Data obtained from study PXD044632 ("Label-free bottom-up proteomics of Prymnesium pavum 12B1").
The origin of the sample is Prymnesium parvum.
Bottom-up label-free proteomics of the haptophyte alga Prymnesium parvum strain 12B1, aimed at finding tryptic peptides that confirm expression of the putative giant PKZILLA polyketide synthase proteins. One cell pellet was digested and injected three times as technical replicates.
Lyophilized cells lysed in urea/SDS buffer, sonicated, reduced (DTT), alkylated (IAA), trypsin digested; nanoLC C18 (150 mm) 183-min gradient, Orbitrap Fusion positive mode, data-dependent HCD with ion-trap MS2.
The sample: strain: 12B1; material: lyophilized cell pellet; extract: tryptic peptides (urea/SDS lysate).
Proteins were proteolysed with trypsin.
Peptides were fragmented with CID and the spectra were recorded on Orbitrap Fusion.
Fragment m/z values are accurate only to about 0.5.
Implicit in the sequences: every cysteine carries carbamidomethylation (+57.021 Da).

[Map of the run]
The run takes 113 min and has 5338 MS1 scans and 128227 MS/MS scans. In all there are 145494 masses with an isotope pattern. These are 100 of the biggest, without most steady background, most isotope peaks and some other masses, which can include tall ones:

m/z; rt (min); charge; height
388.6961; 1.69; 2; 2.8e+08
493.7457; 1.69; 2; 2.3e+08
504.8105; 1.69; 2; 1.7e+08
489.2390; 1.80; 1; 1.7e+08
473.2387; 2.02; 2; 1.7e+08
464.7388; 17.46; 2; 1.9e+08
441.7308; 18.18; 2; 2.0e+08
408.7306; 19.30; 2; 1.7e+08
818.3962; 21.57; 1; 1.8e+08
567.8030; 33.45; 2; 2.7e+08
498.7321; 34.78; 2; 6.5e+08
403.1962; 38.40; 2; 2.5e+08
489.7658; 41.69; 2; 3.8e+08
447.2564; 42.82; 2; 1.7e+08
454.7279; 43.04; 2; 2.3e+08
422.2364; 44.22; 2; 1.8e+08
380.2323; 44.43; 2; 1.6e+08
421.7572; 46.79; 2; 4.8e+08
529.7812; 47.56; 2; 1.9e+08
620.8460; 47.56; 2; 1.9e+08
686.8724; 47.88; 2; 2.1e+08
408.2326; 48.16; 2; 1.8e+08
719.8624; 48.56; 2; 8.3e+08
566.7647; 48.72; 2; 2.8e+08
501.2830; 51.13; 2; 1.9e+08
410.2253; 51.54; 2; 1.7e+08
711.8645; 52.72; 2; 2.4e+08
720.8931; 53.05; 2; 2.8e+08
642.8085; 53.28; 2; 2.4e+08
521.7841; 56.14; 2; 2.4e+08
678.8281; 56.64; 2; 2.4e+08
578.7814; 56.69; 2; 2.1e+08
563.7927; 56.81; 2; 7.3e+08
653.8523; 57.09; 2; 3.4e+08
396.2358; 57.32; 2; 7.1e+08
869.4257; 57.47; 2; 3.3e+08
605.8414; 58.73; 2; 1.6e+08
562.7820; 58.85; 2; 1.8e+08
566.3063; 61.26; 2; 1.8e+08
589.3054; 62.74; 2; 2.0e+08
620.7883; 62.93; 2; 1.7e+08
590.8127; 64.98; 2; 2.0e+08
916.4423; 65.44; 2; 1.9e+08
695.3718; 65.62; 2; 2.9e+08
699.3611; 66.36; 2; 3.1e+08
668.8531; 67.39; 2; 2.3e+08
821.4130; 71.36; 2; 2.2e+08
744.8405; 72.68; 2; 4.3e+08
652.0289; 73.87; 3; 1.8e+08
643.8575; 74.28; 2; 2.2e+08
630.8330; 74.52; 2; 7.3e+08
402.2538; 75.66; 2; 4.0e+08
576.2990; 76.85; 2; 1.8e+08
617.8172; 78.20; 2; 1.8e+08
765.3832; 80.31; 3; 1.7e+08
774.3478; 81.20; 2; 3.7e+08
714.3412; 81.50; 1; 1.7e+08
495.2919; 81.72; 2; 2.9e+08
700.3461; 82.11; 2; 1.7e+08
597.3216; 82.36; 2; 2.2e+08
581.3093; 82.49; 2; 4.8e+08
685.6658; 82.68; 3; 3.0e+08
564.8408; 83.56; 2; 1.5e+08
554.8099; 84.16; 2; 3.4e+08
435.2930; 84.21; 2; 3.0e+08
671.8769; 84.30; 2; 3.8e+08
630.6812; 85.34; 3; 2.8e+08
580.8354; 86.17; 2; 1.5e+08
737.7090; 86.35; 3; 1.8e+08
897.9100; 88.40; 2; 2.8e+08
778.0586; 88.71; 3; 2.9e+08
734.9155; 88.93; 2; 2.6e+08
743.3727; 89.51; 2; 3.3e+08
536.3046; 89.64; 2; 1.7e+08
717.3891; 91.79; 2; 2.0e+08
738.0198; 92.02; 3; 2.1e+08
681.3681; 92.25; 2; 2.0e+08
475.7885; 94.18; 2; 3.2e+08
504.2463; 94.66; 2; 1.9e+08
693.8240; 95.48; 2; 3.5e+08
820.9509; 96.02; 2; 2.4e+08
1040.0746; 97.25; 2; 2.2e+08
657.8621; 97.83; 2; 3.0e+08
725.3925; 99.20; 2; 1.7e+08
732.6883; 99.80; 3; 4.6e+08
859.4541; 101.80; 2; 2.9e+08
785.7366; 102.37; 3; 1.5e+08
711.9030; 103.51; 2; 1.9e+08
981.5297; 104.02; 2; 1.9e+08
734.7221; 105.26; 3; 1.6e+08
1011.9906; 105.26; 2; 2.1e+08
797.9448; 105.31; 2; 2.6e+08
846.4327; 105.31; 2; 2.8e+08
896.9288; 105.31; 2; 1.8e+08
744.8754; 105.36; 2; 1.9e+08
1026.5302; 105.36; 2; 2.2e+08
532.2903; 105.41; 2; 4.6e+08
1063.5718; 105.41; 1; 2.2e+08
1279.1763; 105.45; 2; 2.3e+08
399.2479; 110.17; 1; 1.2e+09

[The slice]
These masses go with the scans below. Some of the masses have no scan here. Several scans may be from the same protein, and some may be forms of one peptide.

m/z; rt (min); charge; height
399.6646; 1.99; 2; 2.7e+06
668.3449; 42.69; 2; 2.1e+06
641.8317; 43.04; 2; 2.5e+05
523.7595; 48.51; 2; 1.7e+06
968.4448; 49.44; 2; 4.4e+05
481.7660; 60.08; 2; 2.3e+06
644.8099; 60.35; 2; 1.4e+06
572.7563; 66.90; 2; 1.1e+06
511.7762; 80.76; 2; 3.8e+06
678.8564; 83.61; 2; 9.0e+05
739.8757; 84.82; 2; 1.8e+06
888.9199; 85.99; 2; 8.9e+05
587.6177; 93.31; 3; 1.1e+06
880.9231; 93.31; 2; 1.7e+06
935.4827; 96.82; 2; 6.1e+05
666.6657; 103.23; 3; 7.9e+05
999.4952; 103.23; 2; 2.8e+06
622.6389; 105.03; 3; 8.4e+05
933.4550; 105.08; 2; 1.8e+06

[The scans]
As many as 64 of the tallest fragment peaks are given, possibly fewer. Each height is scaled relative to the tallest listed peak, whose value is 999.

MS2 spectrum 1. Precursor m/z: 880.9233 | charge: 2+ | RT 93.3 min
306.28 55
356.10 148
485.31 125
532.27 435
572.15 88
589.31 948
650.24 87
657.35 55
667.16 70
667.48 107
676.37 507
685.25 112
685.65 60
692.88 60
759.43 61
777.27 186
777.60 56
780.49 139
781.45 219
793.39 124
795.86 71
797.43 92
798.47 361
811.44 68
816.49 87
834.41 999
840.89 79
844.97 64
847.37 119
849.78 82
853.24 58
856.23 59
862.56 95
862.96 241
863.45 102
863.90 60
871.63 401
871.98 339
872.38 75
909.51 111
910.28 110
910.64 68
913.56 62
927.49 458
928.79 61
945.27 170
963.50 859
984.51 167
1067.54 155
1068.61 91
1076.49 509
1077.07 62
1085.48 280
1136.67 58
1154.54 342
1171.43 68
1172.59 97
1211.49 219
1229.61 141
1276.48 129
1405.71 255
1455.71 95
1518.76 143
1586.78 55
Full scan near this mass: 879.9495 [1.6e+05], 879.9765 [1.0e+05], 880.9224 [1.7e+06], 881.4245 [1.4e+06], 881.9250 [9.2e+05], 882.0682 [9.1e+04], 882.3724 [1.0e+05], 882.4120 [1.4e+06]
Fragment annotation:
mz,ion
834.41,y8
589.31,y5
963.50,y9
1076.49,y10
676.37,y6
927.49,b8
532.27,y4
871.63,p-H2O^2+
798.47,b7
1154.54,b11-H2O
1085.48,b10
1405.71,y13
781.45,b7-NH3
777.27,y7
984.51,b9
1067.54,b10-H2O
356.10,b3
1518.76,y14
1229.61,b12
780.49,b7-H2O
485.31,b4
685.25,b6
909.51,b8-H2O
667.48,b6-H2O
1172.59,b11
1455.71,b14
1068.61,b10-H2O 13C
572.15,b5
759.43,y7-H2O
306.28,y2
1586.78,b15
657.35,a6
Possible peptides: {"NQIESLIEGTSGPEMR": 0.99}

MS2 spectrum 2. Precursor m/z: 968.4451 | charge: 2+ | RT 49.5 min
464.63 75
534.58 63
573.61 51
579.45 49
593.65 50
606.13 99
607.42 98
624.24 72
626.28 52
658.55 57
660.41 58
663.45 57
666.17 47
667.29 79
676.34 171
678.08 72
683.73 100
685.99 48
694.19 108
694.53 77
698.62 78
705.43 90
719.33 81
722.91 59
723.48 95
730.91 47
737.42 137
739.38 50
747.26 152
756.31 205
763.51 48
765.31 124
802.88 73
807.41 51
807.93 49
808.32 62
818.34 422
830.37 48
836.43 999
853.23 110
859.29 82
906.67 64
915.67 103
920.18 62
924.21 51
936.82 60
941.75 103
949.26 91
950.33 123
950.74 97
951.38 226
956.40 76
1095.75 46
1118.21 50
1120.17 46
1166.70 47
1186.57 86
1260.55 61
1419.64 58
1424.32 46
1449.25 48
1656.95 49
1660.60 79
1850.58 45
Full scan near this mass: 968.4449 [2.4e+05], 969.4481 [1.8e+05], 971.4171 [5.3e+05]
Fragment annotation: nothing assigned
Possible peptides: unknown

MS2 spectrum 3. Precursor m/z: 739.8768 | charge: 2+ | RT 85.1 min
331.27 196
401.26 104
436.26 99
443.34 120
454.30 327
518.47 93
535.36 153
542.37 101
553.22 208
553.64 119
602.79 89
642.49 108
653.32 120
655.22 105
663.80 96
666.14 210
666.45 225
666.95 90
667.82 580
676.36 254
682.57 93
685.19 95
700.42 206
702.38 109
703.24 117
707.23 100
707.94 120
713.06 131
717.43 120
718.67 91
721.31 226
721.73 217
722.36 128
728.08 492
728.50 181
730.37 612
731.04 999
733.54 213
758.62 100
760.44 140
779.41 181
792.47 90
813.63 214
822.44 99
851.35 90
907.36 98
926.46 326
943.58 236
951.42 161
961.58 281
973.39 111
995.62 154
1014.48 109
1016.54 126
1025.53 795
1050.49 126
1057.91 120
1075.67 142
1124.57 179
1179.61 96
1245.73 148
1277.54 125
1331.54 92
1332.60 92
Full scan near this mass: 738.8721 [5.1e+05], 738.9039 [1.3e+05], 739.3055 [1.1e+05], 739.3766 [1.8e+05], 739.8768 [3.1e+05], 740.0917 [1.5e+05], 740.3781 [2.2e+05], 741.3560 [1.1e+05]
Fragment annotation:
mz,ion
731.04,p-H2O^2+
1025.53,y9
667.82,y12^2+
454.30,b5
926.46,y8
666.45,y6
813.63,b8
553.22,b6
700.42,b7
779.41,y7
1124.57,y10
535.36,b6-H2O
1245.73,b12
436.26,b5-H2O
Possible peptides: {"GSPLVVM[+15.9949]LPYGDSK": 0.99}

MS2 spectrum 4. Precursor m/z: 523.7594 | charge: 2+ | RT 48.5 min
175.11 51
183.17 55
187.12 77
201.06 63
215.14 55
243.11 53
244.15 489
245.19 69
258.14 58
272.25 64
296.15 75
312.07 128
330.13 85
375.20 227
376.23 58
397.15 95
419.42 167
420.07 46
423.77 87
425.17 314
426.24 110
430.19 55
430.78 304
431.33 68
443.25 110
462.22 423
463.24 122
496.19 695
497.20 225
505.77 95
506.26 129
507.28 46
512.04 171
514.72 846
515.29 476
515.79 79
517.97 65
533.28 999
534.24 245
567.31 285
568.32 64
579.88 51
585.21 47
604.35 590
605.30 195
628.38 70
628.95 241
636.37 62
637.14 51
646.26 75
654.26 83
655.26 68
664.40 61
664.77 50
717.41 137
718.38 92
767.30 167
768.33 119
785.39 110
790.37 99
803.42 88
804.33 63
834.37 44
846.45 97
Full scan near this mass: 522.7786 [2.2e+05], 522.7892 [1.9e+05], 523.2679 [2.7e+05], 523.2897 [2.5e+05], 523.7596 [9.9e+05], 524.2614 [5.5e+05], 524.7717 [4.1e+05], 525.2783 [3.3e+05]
Fragment annotation:
mz,ion
533.28,y5
514.72,p-H2O^2+
496.19,b5-H2O
604.35,y6
244.15,y2
462.22,y4
425.17,b4-H2O
567.31,b6-H2O
534.24,y5 13C
375.20,y3
497.20,b5-H2O 13C
605.30,y6 13C
717.41,y7
312.07,b3-H2O
463.24,y4 13C
426.24,b4-H2O 13C
443.25,b4
785.39,b8-H2O
846.45,y8
803.42,b8
423.77,y8^2+
330.13,b3
654.26,b7-H2O
568.32,b6-H2O 13C
201.06,b2
376.23,y3 13C
183.17,b2-H2O
585.21,b6
Possible peptides: {"EAELAASMPK": 0.99}

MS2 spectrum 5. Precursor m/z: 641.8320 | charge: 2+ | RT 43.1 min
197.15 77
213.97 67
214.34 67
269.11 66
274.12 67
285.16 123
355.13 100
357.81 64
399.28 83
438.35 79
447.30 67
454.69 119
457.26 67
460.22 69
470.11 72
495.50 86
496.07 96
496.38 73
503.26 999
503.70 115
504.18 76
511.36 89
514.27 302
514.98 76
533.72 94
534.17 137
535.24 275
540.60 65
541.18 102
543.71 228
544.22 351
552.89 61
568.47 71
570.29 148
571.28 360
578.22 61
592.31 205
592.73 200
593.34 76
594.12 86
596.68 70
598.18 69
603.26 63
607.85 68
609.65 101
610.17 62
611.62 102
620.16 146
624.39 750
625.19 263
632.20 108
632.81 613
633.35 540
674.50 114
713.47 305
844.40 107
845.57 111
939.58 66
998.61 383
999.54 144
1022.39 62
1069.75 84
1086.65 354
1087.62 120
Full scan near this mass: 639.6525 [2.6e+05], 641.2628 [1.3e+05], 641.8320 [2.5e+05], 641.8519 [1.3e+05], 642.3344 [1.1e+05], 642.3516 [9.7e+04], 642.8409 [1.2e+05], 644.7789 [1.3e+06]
Fragment annotation:
mz,ion
632.81,p-H2O^2+
998.61,y9
592.31,b6-NH3 or y11^2+
999.54,y9 13C
285.16,b3
674.50,y6
609.65,b6
495.50,b5
1069.75,y10
197.15,b2-NH3
214.34,b2
Possible peptides: {"VNAPLNPEETAK": 0.90}

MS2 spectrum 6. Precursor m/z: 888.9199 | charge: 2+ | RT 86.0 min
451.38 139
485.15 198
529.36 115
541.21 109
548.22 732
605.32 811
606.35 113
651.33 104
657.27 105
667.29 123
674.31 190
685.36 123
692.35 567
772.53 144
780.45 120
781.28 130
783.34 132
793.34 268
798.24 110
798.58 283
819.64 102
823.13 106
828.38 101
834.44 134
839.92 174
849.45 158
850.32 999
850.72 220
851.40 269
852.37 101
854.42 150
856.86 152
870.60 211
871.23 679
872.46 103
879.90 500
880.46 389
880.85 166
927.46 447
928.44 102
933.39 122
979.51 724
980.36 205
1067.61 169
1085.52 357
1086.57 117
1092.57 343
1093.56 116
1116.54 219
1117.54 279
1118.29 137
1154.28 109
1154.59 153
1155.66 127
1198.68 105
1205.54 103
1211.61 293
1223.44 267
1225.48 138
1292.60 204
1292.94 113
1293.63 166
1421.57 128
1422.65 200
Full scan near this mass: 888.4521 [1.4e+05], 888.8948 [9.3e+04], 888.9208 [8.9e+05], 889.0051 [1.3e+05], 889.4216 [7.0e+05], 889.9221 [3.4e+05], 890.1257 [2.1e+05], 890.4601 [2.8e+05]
Relative to scan 1, the neutral mass is about 15.99 Da heavier. Shared peaks include scan 1's b4, b6, b7, b8 and b10. Moved by the same mass: that scan's y4 to 548.22, y5 to 605.32, y6 to 692.35, y7 to 793.34, y8 to 850.32.
Fragment annotation:
mz,ion
850.32,y8
605.32,y5
548.22,y4
979.51,y9
692.35,y6
879.90,p-H2O^2+
927.46,b8
1085.52,b10
1092.57,y10
1211.61,b12-H2O
798.58,b7
793.34,y7
980.36,y9 13C
1292.60,y12
485.15,b4
674.31,y6-H2O
1067.61,b10-H2O
1154.59,b11-H2O
451.38,y3
781.28,b7-NH3
1421.57,y13
1155.66,b11-H2O 13C
667.29,b6-H2O
685.36,b6
780.45,b7-H2O
1086.57,b10 13C
1093.56,y10 13C
606.35,y5 13C
657.27,a6
1205.54,y11
928.44,b8 13C
Possible peptides: {"NQIESLIEGTSGPEM[+15.9949]R": 0.99}

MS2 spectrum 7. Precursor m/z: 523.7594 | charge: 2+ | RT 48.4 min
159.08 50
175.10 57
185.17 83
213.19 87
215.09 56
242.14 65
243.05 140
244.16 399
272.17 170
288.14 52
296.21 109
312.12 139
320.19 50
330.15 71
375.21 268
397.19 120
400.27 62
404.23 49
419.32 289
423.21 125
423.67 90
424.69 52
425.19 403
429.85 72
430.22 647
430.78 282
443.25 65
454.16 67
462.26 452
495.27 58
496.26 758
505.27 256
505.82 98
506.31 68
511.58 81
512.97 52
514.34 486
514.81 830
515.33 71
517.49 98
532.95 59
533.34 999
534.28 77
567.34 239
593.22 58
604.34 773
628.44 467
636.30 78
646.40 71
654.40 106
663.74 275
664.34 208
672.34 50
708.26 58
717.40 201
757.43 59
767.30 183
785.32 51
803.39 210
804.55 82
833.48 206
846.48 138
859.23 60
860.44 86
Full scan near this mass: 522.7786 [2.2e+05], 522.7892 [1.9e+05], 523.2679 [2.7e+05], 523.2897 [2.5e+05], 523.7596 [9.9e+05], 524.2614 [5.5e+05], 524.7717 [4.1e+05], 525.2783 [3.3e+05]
Same precursor as scan 4 and at about the same time. Recurring here: that scan's y2, y3, y4, y5, y6, y7, y8 and y8^2+.
Fragment annotation:
mz,ion
533.34,y5
514.81,p-H2O^2+
604.34,y6
496.26,b5-H2O
514.34,b5
462.26,y4
425.19,b4-H2O
244.16,y2
375.21,y3
567.34,b6-H2O
803.39,b8
717.40,y7
312.12,b3-H2O
846.48,y8
654.40,b7-H2O
423.67,y8^2+
804.55,b8 13C
534.28,y5 13C
330.15,b3
443.25,b4
785.32,b8-H2O
672.34,b7
Possible peptides: {"EAELAASMPK": 0.99}

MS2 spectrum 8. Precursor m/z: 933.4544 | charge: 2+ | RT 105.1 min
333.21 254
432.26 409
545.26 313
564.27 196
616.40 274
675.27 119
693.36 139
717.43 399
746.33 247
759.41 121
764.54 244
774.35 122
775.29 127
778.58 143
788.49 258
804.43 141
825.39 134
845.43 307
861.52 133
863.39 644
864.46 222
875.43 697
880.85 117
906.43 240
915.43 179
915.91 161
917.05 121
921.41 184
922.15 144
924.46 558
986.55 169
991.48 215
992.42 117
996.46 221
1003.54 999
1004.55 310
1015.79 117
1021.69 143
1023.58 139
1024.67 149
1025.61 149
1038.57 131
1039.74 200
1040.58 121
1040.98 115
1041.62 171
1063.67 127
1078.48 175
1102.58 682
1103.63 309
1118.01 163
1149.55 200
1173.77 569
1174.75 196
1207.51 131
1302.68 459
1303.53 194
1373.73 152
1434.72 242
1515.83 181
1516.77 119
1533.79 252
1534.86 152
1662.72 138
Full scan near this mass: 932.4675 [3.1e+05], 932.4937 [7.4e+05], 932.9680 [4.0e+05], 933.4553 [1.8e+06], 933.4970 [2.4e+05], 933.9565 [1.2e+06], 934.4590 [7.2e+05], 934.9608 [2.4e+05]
Fragment annotation:
mz,ion
1003.54,y10
875.43,y9
1102.58,y11
863.39,b8
1173.77,y12
924.46,p-H2O^2+
1302.68,y13
432.26,y4
717.43,y7
545.26,y5
1004.55,y10 13C
1103.63,y11 13C
845.43,b8-H2O
616.40,y6
788.49,y8
333.21,y3
1533.79,b15
746.33,b7-H2O
1434.72,b14
864.46,b8 13C
991.48,b9
1149.55,b11
564.27,b5
1174.75,y12 13C
1303.53,y13 13C
1515.83,b15-H2O
1078.48,b10
986.55,y10-NH3
1373.73,y14
1534.86,b15 13C
693.36,b6
1662.72,b16
675.27,b6-H2O
992.42,b9 13C
Possible peptides: {"FEDTAEAVQSATALVEGK": 0.99}

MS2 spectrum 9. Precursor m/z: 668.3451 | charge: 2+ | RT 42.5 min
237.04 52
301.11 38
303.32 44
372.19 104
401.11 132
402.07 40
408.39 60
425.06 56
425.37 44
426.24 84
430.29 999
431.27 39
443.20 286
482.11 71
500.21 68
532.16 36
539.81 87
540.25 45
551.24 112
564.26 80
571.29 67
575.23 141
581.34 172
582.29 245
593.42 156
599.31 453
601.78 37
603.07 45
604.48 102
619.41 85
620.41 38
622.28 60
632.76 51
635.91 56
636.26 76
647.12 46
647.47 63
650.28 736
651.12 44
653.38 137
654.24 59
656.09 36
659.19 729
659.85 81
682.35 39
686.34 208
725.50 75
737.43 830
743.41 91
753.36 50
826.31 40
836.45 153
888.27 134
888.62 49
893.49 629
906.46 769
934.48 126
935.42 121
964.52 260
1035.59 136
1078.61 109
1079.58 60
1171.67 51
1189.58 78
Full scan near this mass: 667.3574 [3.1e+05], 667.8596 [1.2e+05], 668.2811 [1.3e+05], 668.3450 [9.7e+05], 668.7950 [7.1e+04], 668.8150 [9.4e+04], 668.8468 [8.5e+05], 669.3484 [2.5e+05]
Fragment annotation:
mz,ion
430.29,y4
737.43,y7
906.46,b10
650.28,y6
659.19,p-H2O^2+
893.49,y9
599.31,b7
443.20,b5
964.52,y10
582.29,b7-NH3 or y12^2+
686.34,b8
581.34,b7-H2O
593.42,y5
836.45,y8
575.23,y5-H2O
1035.59,y11
372.19,b4
743.41,b9
426.24,b5-NH3
1189.58,b13
725.50,b9-H2O
500.21,b6
571.29,a7
1171.67,b13-H2O
632.76,y13^2+
651.12,y6 13C
431.27,y4 13C
301.11,b3
Possible peptides: {"ATQAAGVSGYPSVK": 0.99}

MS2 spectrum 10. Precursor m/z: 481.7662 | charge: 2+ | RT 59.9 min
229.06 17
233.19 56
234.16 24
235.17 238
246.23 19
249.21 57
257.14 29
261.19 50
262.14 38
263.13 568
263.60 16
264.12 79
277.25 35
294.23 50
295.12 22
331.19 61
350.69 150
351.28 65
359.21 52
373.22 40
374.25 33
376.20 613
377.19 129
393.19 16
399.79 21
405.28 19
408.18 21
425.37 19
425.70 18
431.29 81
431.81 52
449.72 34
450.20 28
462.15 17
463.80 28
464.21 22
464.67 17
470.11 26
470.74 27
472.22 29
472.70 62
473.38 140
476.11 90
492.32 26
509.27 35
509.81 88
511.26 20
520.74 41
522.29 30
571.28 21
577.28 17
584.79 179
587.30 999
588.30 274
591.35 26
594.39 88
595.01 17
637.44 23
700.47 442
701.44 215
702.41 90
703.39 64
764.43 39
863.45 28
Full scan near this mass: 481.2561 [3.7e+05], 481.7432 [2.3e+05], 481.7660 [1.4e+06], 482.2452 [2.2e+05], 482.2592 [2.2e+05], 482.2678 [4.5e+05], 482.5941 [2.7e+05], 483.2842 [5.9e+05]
Fragment annotation:
mz,ion
587.30,y5
376.20,b3
263.13,b2
700.47,y6
588.30,y5 13C
235.17,a2
701.44,b6
350.69,y6^2+
377.19,b3 13C
702.41,b6 13C
262.14,y2
472.22,y4-H2O
863.45,y7
Possible peptides: {"VYLPEVSR": 0.80, "something unlisted": 0.20}

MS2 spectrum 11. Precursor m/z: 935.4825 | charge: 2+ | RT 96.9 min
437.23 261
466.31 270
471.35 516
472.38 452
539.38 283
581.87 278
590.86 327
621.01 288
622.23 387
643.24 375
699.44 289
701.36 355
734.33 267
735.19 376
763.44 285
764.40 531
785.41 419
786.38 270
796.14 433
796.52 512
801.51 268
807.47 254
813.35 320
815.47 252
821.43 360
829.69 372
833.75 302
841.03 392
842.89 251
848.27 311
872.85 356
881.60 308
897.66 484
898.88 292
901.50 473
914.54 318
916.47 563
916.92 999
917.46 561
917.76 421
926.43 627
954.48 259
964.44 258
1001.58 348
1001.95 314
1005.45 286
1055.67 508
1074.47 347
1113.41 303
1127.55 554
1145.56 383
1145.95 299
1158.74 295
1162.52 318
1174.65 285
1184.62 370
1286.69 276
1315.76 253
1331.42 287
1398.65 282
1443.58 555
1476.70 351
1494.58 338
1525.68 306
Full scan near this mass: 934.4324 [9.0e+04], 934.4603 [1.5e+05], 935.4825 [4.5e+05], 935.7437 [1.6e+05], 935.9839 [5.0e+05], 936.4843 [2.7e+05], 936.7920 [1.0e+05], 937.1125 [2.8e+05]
Fragment annotation:
mz,ion
926.43,p-H2O^2+
916.47,b8
1443.58,y12
796.52,y6
1055.67,y9
897.66,y7
1184.62,y10
1074.47,b10
699.44,y5
954.48,y8
1315.76,y11
815.47,b7
Possible peptides: {"ILEAQMETGTPYLLYK": 0.99}

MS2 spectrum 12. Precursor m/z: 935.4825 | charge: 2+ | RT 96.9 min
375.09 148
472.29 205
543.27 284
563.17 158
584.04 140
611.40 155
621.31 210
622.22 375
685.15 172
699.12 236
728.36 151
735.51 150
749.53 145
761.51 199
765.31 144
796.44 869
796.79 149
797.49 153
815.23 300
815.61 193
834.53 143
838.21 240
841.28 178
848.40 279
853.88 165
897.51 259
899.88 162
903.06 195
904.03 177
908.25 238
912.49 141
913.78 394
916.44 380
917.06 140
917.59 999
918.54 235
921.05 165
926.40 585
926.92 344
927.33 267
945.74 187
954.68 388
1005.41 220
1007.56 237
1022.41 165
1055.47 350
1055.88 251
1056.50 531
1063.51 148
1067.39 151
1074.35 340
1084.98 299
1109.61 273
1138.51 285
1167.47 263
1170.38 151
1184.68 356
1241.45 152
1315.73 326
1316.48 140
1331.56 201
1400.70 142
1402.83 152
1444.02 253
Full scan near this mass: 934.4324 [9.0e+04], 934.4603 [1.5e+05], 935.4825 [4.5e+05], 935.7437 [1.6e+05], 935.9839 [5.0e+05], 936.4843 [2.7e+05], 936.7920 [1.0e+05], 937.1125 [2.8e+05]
The same precursor as scan 11 and at about the same time. Shared peaks include that scan's b8, b10, y6, y7, y8, y9, y10 and y11.
Fragment annotation:
mz,ion
796.44,y6
926.40,p-H2O^2+
1056.50,b10-H2O
954.68,y8
916.44,b8
1184.68,y10
1055.47,y9
1074.35,b10
1315.73,y11
815.23,b7
897.51,y7
Possible peptides: {"ILEAQMETGTPYLLYK": 0.99}

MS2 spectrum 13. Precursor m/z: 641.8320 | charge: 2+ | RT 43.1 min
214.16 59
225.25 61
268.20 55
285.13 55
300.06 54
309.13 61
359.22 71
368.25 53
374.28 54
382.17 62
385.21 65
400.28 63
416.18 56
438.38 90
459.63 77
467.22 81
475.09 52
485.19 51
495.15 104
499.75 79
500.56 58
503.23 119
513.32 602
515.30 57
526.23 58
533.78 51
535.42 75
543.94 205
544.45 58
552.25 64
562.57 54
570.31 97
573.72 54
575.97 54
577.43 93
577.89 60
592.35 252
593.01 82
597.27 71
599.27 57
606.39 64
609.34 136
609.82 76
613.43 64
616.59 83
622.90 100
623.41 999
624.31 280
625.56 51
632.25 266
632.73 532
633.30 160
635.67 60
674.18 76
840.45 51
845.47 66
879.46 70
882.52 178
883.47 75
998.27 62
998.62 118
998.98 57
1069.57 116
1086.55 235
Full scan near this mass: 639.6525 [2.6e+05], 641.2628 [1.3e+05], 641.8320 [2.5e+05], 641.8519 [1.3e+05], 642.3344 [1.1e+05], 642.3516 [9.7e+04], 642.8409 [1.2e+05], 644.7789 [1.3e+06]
The same precursor as scan 5 and at about the same time. Shared peaks include that scan's b2, b3, b5, b6, y9 and y10.
Fragment annotation:
mz,ion
632.73,p-H2O^2+
592.35,b6-NH3 or y11^2+
609.34,b6
998.62,y9
1069.57,y10
495.15,b5
577.43,y5
467.22,a5
535.42,y10^2+
382.17,b4
214.16,b2
285.13,b3
268.20,b3-NH3
Possible peptides: {"VNAPLNPEETAK": 0.99}

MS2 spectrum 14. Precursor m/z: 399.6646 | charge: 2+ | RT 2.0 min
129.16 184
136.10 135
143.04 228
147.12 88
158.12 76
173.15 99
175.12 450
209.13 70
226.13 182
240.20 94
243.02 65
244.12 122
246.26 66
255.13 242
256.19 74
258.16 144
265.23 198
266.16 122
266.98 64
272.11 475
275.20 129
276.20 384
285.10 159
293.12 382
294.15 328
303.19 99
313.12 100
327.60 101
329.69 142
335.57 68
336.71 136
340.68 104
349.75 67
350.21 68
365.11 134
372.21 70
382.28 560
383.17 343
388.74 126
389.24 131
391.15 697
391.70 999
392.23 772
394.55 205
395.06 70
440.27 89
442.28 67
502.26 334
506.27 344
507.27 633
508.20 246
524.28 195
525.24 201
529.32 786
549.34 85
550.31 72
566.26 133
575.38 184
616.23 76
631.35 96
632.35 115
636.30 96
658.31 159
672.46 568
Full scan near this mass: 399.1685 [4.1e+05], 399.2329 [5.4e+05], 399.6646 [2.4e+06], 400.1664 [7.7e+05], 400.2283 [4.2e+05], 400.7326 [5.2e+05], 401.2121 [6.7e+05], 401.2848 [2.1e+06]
Fragment annotation: nothing assigned
Possible peptides: no peptide assigned

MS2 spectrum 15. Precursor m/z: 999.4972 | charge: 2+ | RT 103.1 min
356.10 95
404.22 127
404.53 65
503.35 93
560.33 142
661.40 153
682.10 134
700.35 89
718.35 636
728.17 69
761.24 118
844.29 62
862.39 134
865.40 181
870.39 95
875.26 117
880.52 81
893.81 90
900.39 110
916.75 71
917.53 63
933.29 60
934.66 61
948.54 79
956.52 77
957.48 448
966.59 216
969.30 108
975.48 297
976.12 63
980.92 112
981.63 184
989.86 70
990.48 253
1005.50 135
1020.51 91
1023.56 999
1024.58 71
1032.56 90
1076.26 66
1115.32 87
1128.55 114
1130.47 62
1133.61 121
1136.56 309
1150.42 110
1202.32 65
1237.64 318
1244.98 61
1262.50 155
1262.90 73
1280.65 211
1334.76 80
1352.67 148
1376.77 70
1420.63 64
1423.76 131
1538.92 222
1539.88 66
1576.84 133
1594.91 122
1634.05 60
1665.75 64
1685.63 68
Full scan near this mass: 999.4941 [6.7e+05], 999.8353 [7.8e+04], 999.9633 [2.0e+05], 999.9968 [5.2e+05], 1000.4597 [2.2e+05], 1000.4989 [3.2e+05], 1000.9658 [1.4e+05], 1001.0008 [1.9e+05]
Fragment annotation:
mz,ion
1023.56,y11
718.35,y8
957.48,b10-H2O
1237.64,y13
1136.56,y12
975.48,b10
990.48,p-H2O^2+
1538.92,y16
966.59,y10
1280.65,b13
865.40,y9
661.40,y7
1352.67,y14
560.33,y6
1005.50,y11-H2O
862.39,b9
1576.84,b17-H2O
1423.76,y15
404.22,y4
1594.91,b17
1133.61,b12
761.24,b8
503.35,y5
1032.56,b11
700.35,y8-H2O
1334.76,y14-H2O
948.54,y10-H2O
1024.58,y11 13C
1539.88,y16 13C
1420.63,b15-H2O
1665.75,b18
844.29,b9-H2O
Possible peptides: {"AIGAFDADTLGTFGTGVATGR": 0.99}

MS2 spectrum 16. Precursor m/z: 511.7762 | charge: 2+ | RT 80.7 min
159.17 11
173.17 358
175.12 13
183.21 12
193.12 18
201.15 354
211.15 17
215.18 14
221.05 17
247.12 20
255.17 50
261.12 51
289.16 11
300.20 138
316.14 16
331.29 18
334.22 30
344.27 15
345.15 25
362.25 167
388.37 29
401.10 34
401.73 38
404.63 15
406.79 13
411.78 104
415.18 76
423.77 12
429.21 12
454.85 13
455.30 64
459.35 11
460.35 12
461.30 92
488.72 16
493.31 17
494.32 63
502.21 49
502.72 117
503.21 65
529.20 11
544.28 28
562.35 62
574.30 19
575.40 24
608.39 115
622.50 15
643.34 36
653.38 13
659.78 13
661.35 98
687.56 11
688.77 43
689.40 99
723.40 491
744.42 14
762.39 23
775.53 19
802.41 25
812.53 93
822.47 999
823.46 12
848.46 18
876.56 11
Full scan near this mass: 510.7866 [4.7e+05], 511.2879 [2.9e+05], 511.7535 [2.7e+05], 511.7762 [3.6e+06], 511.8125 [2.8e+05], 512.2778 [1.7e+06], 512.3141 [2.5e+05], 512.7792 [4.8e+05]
Fragment annotation:
mz,ion
822.47,y7
723.40,y6
173.17,a2
201.15,b2
362.25,y3
300.20,b3
502.72,p-H2O^2+
608.39,y5
411.78,y7^2+
661.35,b6
461.30,y4
415.18,b4
562.35,b5
261.12,y2
643.34,b6-H2O
544.28,b5-H2O
345.15,y3-NH3
762.39,b7
823.46,y7 13C
Possible peptides: {"SLVDFVTNK": 0.99}

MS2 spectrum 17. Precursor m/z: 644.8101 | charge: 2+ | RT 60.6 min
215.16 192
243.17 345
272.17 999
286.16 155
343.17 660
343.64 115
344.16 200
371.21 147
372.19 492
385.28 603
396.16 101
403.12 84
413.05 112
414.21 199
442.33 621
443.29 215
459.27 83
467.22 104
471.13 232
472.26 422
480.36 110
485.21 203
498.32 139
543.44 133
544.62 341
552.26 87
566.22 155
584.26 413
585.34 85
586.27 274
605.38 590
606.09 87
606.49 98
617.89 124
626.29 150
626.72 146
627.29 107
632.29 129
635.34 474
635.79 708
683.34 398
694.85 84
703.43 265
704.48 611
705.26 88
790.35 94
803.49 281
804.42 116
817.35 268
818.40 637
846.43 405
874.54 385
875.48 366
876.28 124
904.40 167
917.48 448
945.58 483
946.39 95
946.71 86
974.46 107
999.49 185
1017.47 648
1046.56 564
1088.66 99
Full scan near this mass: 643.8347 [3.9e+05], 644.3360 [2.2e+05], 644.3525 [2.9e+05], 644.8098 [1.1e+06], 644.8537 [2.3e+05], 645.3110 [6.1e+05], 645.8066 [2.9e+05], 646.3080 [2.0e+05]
Fragment annotation:
mz,ion
272.17,y2
635.79,p-H2O^2+
1017.47,b9
818.40,y7
385.28,y3
1046.56,y9
372.19,b3
917.48,y8
472.26,y4
243.17,b2
586.27,b5
817.35,b7
703.43,y6
471.13,b4
215.16,a2
999.49,b9-H2O
904.40,b8
543.44,y5
459.27,y8^2+
Possible peptides: {"LEEVDCASLPR": 0.99}

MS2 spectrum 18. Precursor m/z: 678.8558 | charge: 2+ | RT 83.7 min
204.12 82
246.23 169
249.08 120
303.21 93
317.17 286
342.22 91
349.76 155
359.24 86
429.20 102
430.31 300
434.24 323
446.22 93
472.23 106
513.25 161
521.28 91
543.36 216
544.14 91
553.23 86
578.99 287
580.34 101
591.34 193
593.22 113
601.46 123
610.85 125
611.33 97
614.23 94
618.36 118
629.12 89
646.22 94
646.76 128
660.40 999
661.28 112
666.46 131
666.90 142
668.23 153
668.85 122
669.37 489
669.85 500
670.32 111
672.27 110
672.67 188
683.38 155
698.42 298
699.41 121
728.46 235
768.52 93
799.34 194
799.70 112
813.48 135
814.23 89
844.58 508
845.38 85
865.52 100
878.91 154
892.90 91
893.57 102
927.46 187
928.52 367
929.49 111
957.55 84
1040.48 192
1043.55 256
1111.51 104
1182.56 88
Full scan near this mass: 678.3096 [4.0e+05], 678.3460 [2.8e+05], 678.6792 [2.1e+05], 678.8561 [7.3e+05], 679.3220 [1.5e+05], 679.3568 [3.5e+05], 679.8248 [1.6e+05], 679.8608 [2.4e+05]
Fragment annotation:
mz,ion
669.85,p-H2O^2+
928.52,y9
430.31,y4
578.99,y11^2+
317.17,y3
1043.55,y10
728.46,y7
543.36,y5
799.34,y8
1040.48,b10
927.46,b9
246.23,y2
929.49,y9 13C
1111.51,b11
429.20,b4
611.33,b6-H2O
1182.56,b12
Possible peptides: {"AELDEANALLAAR": 0.99}

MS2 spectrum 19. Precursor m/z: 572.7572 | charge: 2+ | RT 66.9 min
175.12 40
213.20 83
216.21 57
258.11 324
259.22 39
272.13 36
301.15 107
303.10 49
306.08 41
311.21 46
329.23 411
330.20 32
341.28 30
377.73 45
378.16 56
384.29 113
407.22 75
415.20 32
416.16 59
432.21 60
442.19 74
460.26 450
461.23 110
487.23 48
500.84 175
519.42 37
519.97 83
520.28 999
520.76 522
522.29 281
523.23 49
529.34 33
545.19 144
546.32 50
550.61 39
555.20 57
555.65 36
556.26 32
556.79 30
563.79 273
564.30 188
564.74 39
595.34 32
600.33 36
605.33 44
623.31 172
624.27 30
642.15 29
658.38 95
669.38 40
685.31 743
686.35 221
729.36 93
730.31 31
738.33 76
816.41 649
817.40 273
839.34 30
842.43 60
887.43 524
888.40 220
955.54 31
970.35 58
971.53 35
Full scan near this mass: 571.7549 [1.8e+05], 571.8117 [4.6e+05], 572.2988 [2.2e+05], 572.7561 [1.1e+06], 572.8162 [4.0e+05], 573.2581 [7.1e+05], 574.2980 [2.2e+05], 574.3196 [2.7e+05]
Fragment annotation:
mz,ion
520.28,y9-H2O^2+
685.31,y5
816.41,y6
887.43,y7
460.26,b5
329.23,b4
258.11,b3
522.29,y4
563.79,p-H2O^2+
817.40,y6 13C
686.35,y5 13C
888.40,y7 13C
500.84,y8^2+
623.31,b6
461.23,b5 13C
301.15,a4
738.33,b7
407.22,y3
442.19,b5-H2O
970.35,b9
523.23,y4 13C
311.21,b4-H2O
605.33,b6-H2O
306.08,y2
175.12,y1
971.53,b9 13C
529.34,y9^2+
595.34,a6
839.34,b8
624.27,b6 13C
Possible peptides: {"SGLAMYDTMR": 0.99}

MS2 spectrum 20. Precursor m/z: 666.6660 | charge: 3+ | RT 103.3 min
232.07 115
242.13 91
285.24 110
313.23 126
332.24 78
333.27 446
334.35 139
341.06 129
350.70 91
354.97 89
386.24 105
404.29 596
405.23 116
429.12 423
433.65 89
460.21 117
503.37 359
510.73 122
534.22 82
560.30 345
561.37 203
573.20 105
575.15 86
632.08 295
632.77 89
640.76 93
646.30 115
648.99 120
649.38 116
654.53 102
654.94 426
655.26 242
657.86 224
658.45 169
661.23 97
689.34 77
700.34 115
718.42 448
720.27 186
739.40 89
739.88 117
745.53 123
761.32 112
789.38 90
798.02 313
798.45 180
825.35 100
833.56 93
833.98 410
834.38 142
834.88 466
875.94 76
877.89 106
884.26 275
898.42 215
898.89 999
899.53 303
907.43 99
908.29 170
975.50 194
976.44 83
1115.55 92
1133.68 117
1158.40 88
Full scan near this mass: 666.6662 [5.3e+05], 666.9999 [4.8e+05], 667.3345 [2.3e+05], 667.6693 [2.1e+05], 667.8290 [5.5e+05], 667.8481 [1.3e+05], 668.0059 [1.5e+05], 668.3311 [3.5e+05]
Same neutral mass as scan 15, in a different charge state and at about the same time. Recurring here: scan 15's b8, b10, b12, y4, y5, y6 and y8.
Fragment annotation:
mz,ion
404.29,y4
718.42,y8
333.27,y3
503.37,y5
560.30,y6
798.02,b17^2+
632.08,b13-H2O^2+
884.26,b19^2+
975.50,b10
313.23,b4
460.21,b5
1133.68,b12
405.23,y4 13C
232.07,y2
646.30,b7
761.32,b8
285.24,a4
386.24,y4-H2O
907.43,y19^2+
640.76,b13^2+
833.56,b18^2+
1115.55,b12-H2O
242.13,b3
739.40,b16-H2O^2+
976.44,b10 13C
Possible peptides: {"AIGAFDADTLGTFGTGVATGR": 0.99}

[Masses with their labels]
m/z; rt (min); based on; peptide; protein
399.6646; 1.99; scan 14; unknown; -
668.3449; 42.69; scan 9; ATQAAGVSGYPSVK; Thioredoxin domain-containing protein (A0AB34K0E3)
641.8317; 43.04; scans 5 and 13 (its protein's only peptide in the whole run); VNAPLNPEETAK; tRNA-dihydrouridine(16/17) synthase [NAD(P)(+)] (A0AB34JY60) (rests on one peptide)
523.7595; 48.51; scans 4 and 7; EAELAASMPK; Thioredoxin domain-containing protein (A0AB34K0E3)
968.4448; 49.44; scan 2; unknown; -
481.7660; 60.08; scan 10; VYLPEVSR (uncertain); Thioredoxin domain-containing protein (A0AB34K0E3), if the peptide is right
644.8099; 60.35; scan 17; LEEVDCASLPR; Thioredoxin domain-containing protein (A0AB34K0E3)
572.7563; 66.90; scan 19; SGLAMYDTMR; ATP-dependent Clp protease proteolytic subunit (A0AB34JQA1)
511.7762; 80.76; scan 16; SLVDFVTNK; Thioredoxin domain-containing protein (A0AB34K0E3)
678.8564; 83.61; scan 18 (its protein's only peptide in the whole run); AELDEANALLAAR; Uncharacterized protein (A0AB34JWN3) (rests on one peptide)
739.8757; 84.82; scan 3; GSPLVVM[+15.9949]LPYGDSK; Thioredoxin domain-containing protein (A0AB34K0E3)
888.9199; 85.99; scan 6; NQIESLIEGTSGPEM[+15.9949]R; Nop domain-containing protein (A0AB34IZR4)
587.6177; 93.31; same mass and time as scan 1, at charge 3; NQIESLIEGTSGPEMR; Nop domain-containing protein (A0AB34IZR4)
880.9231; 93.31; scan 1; NQIESLIEGTSGPEMR; Nop domain-containing protein (A0AB34IZR4)
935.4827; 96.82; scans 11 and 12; ILEAQMETGTPYLLYK; Ribonucleoside-diphosphate reductase (A0AB34IDI0)
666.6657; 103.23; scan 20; AIGAFDADTLGTFGTGVATGR; Thioredoxin domain-containing protein (A0AB34K0E3)
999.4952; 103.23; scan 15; AIGAFDADTLGTFGTGVATGR; Thioredoxin domain-containing protein (A0AB34K0E3)
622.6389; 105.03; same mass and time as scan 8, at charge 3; FEDTAEAVQSATALVEGK; Nop domain-containing protein (A0AB34IZR4)
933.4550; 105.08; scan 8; FEDTAEAVQSATALVEGK; Nop domain-containing protein (A0AB34IZR4)

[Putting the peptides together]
- Scans 1, 6 and 8: 2 peptides of Nop domain-containing protein (AB1Y20_007732, A0AB34IZR4). These scans cover residues 50-67 and 123-138 of its 529 residues.
- Scans 3, 4, 7, 9, 15, 16, 17 and 20: 6 peptides of Thioredoxin domain-containing protein (AB1Y20_009091, A0AB34K0E3). These scans cover residues 97-110, 140-148, 330-343, 620-640, 652-662 and 693-702 of its 774 residues. Scan 10 may belong here too.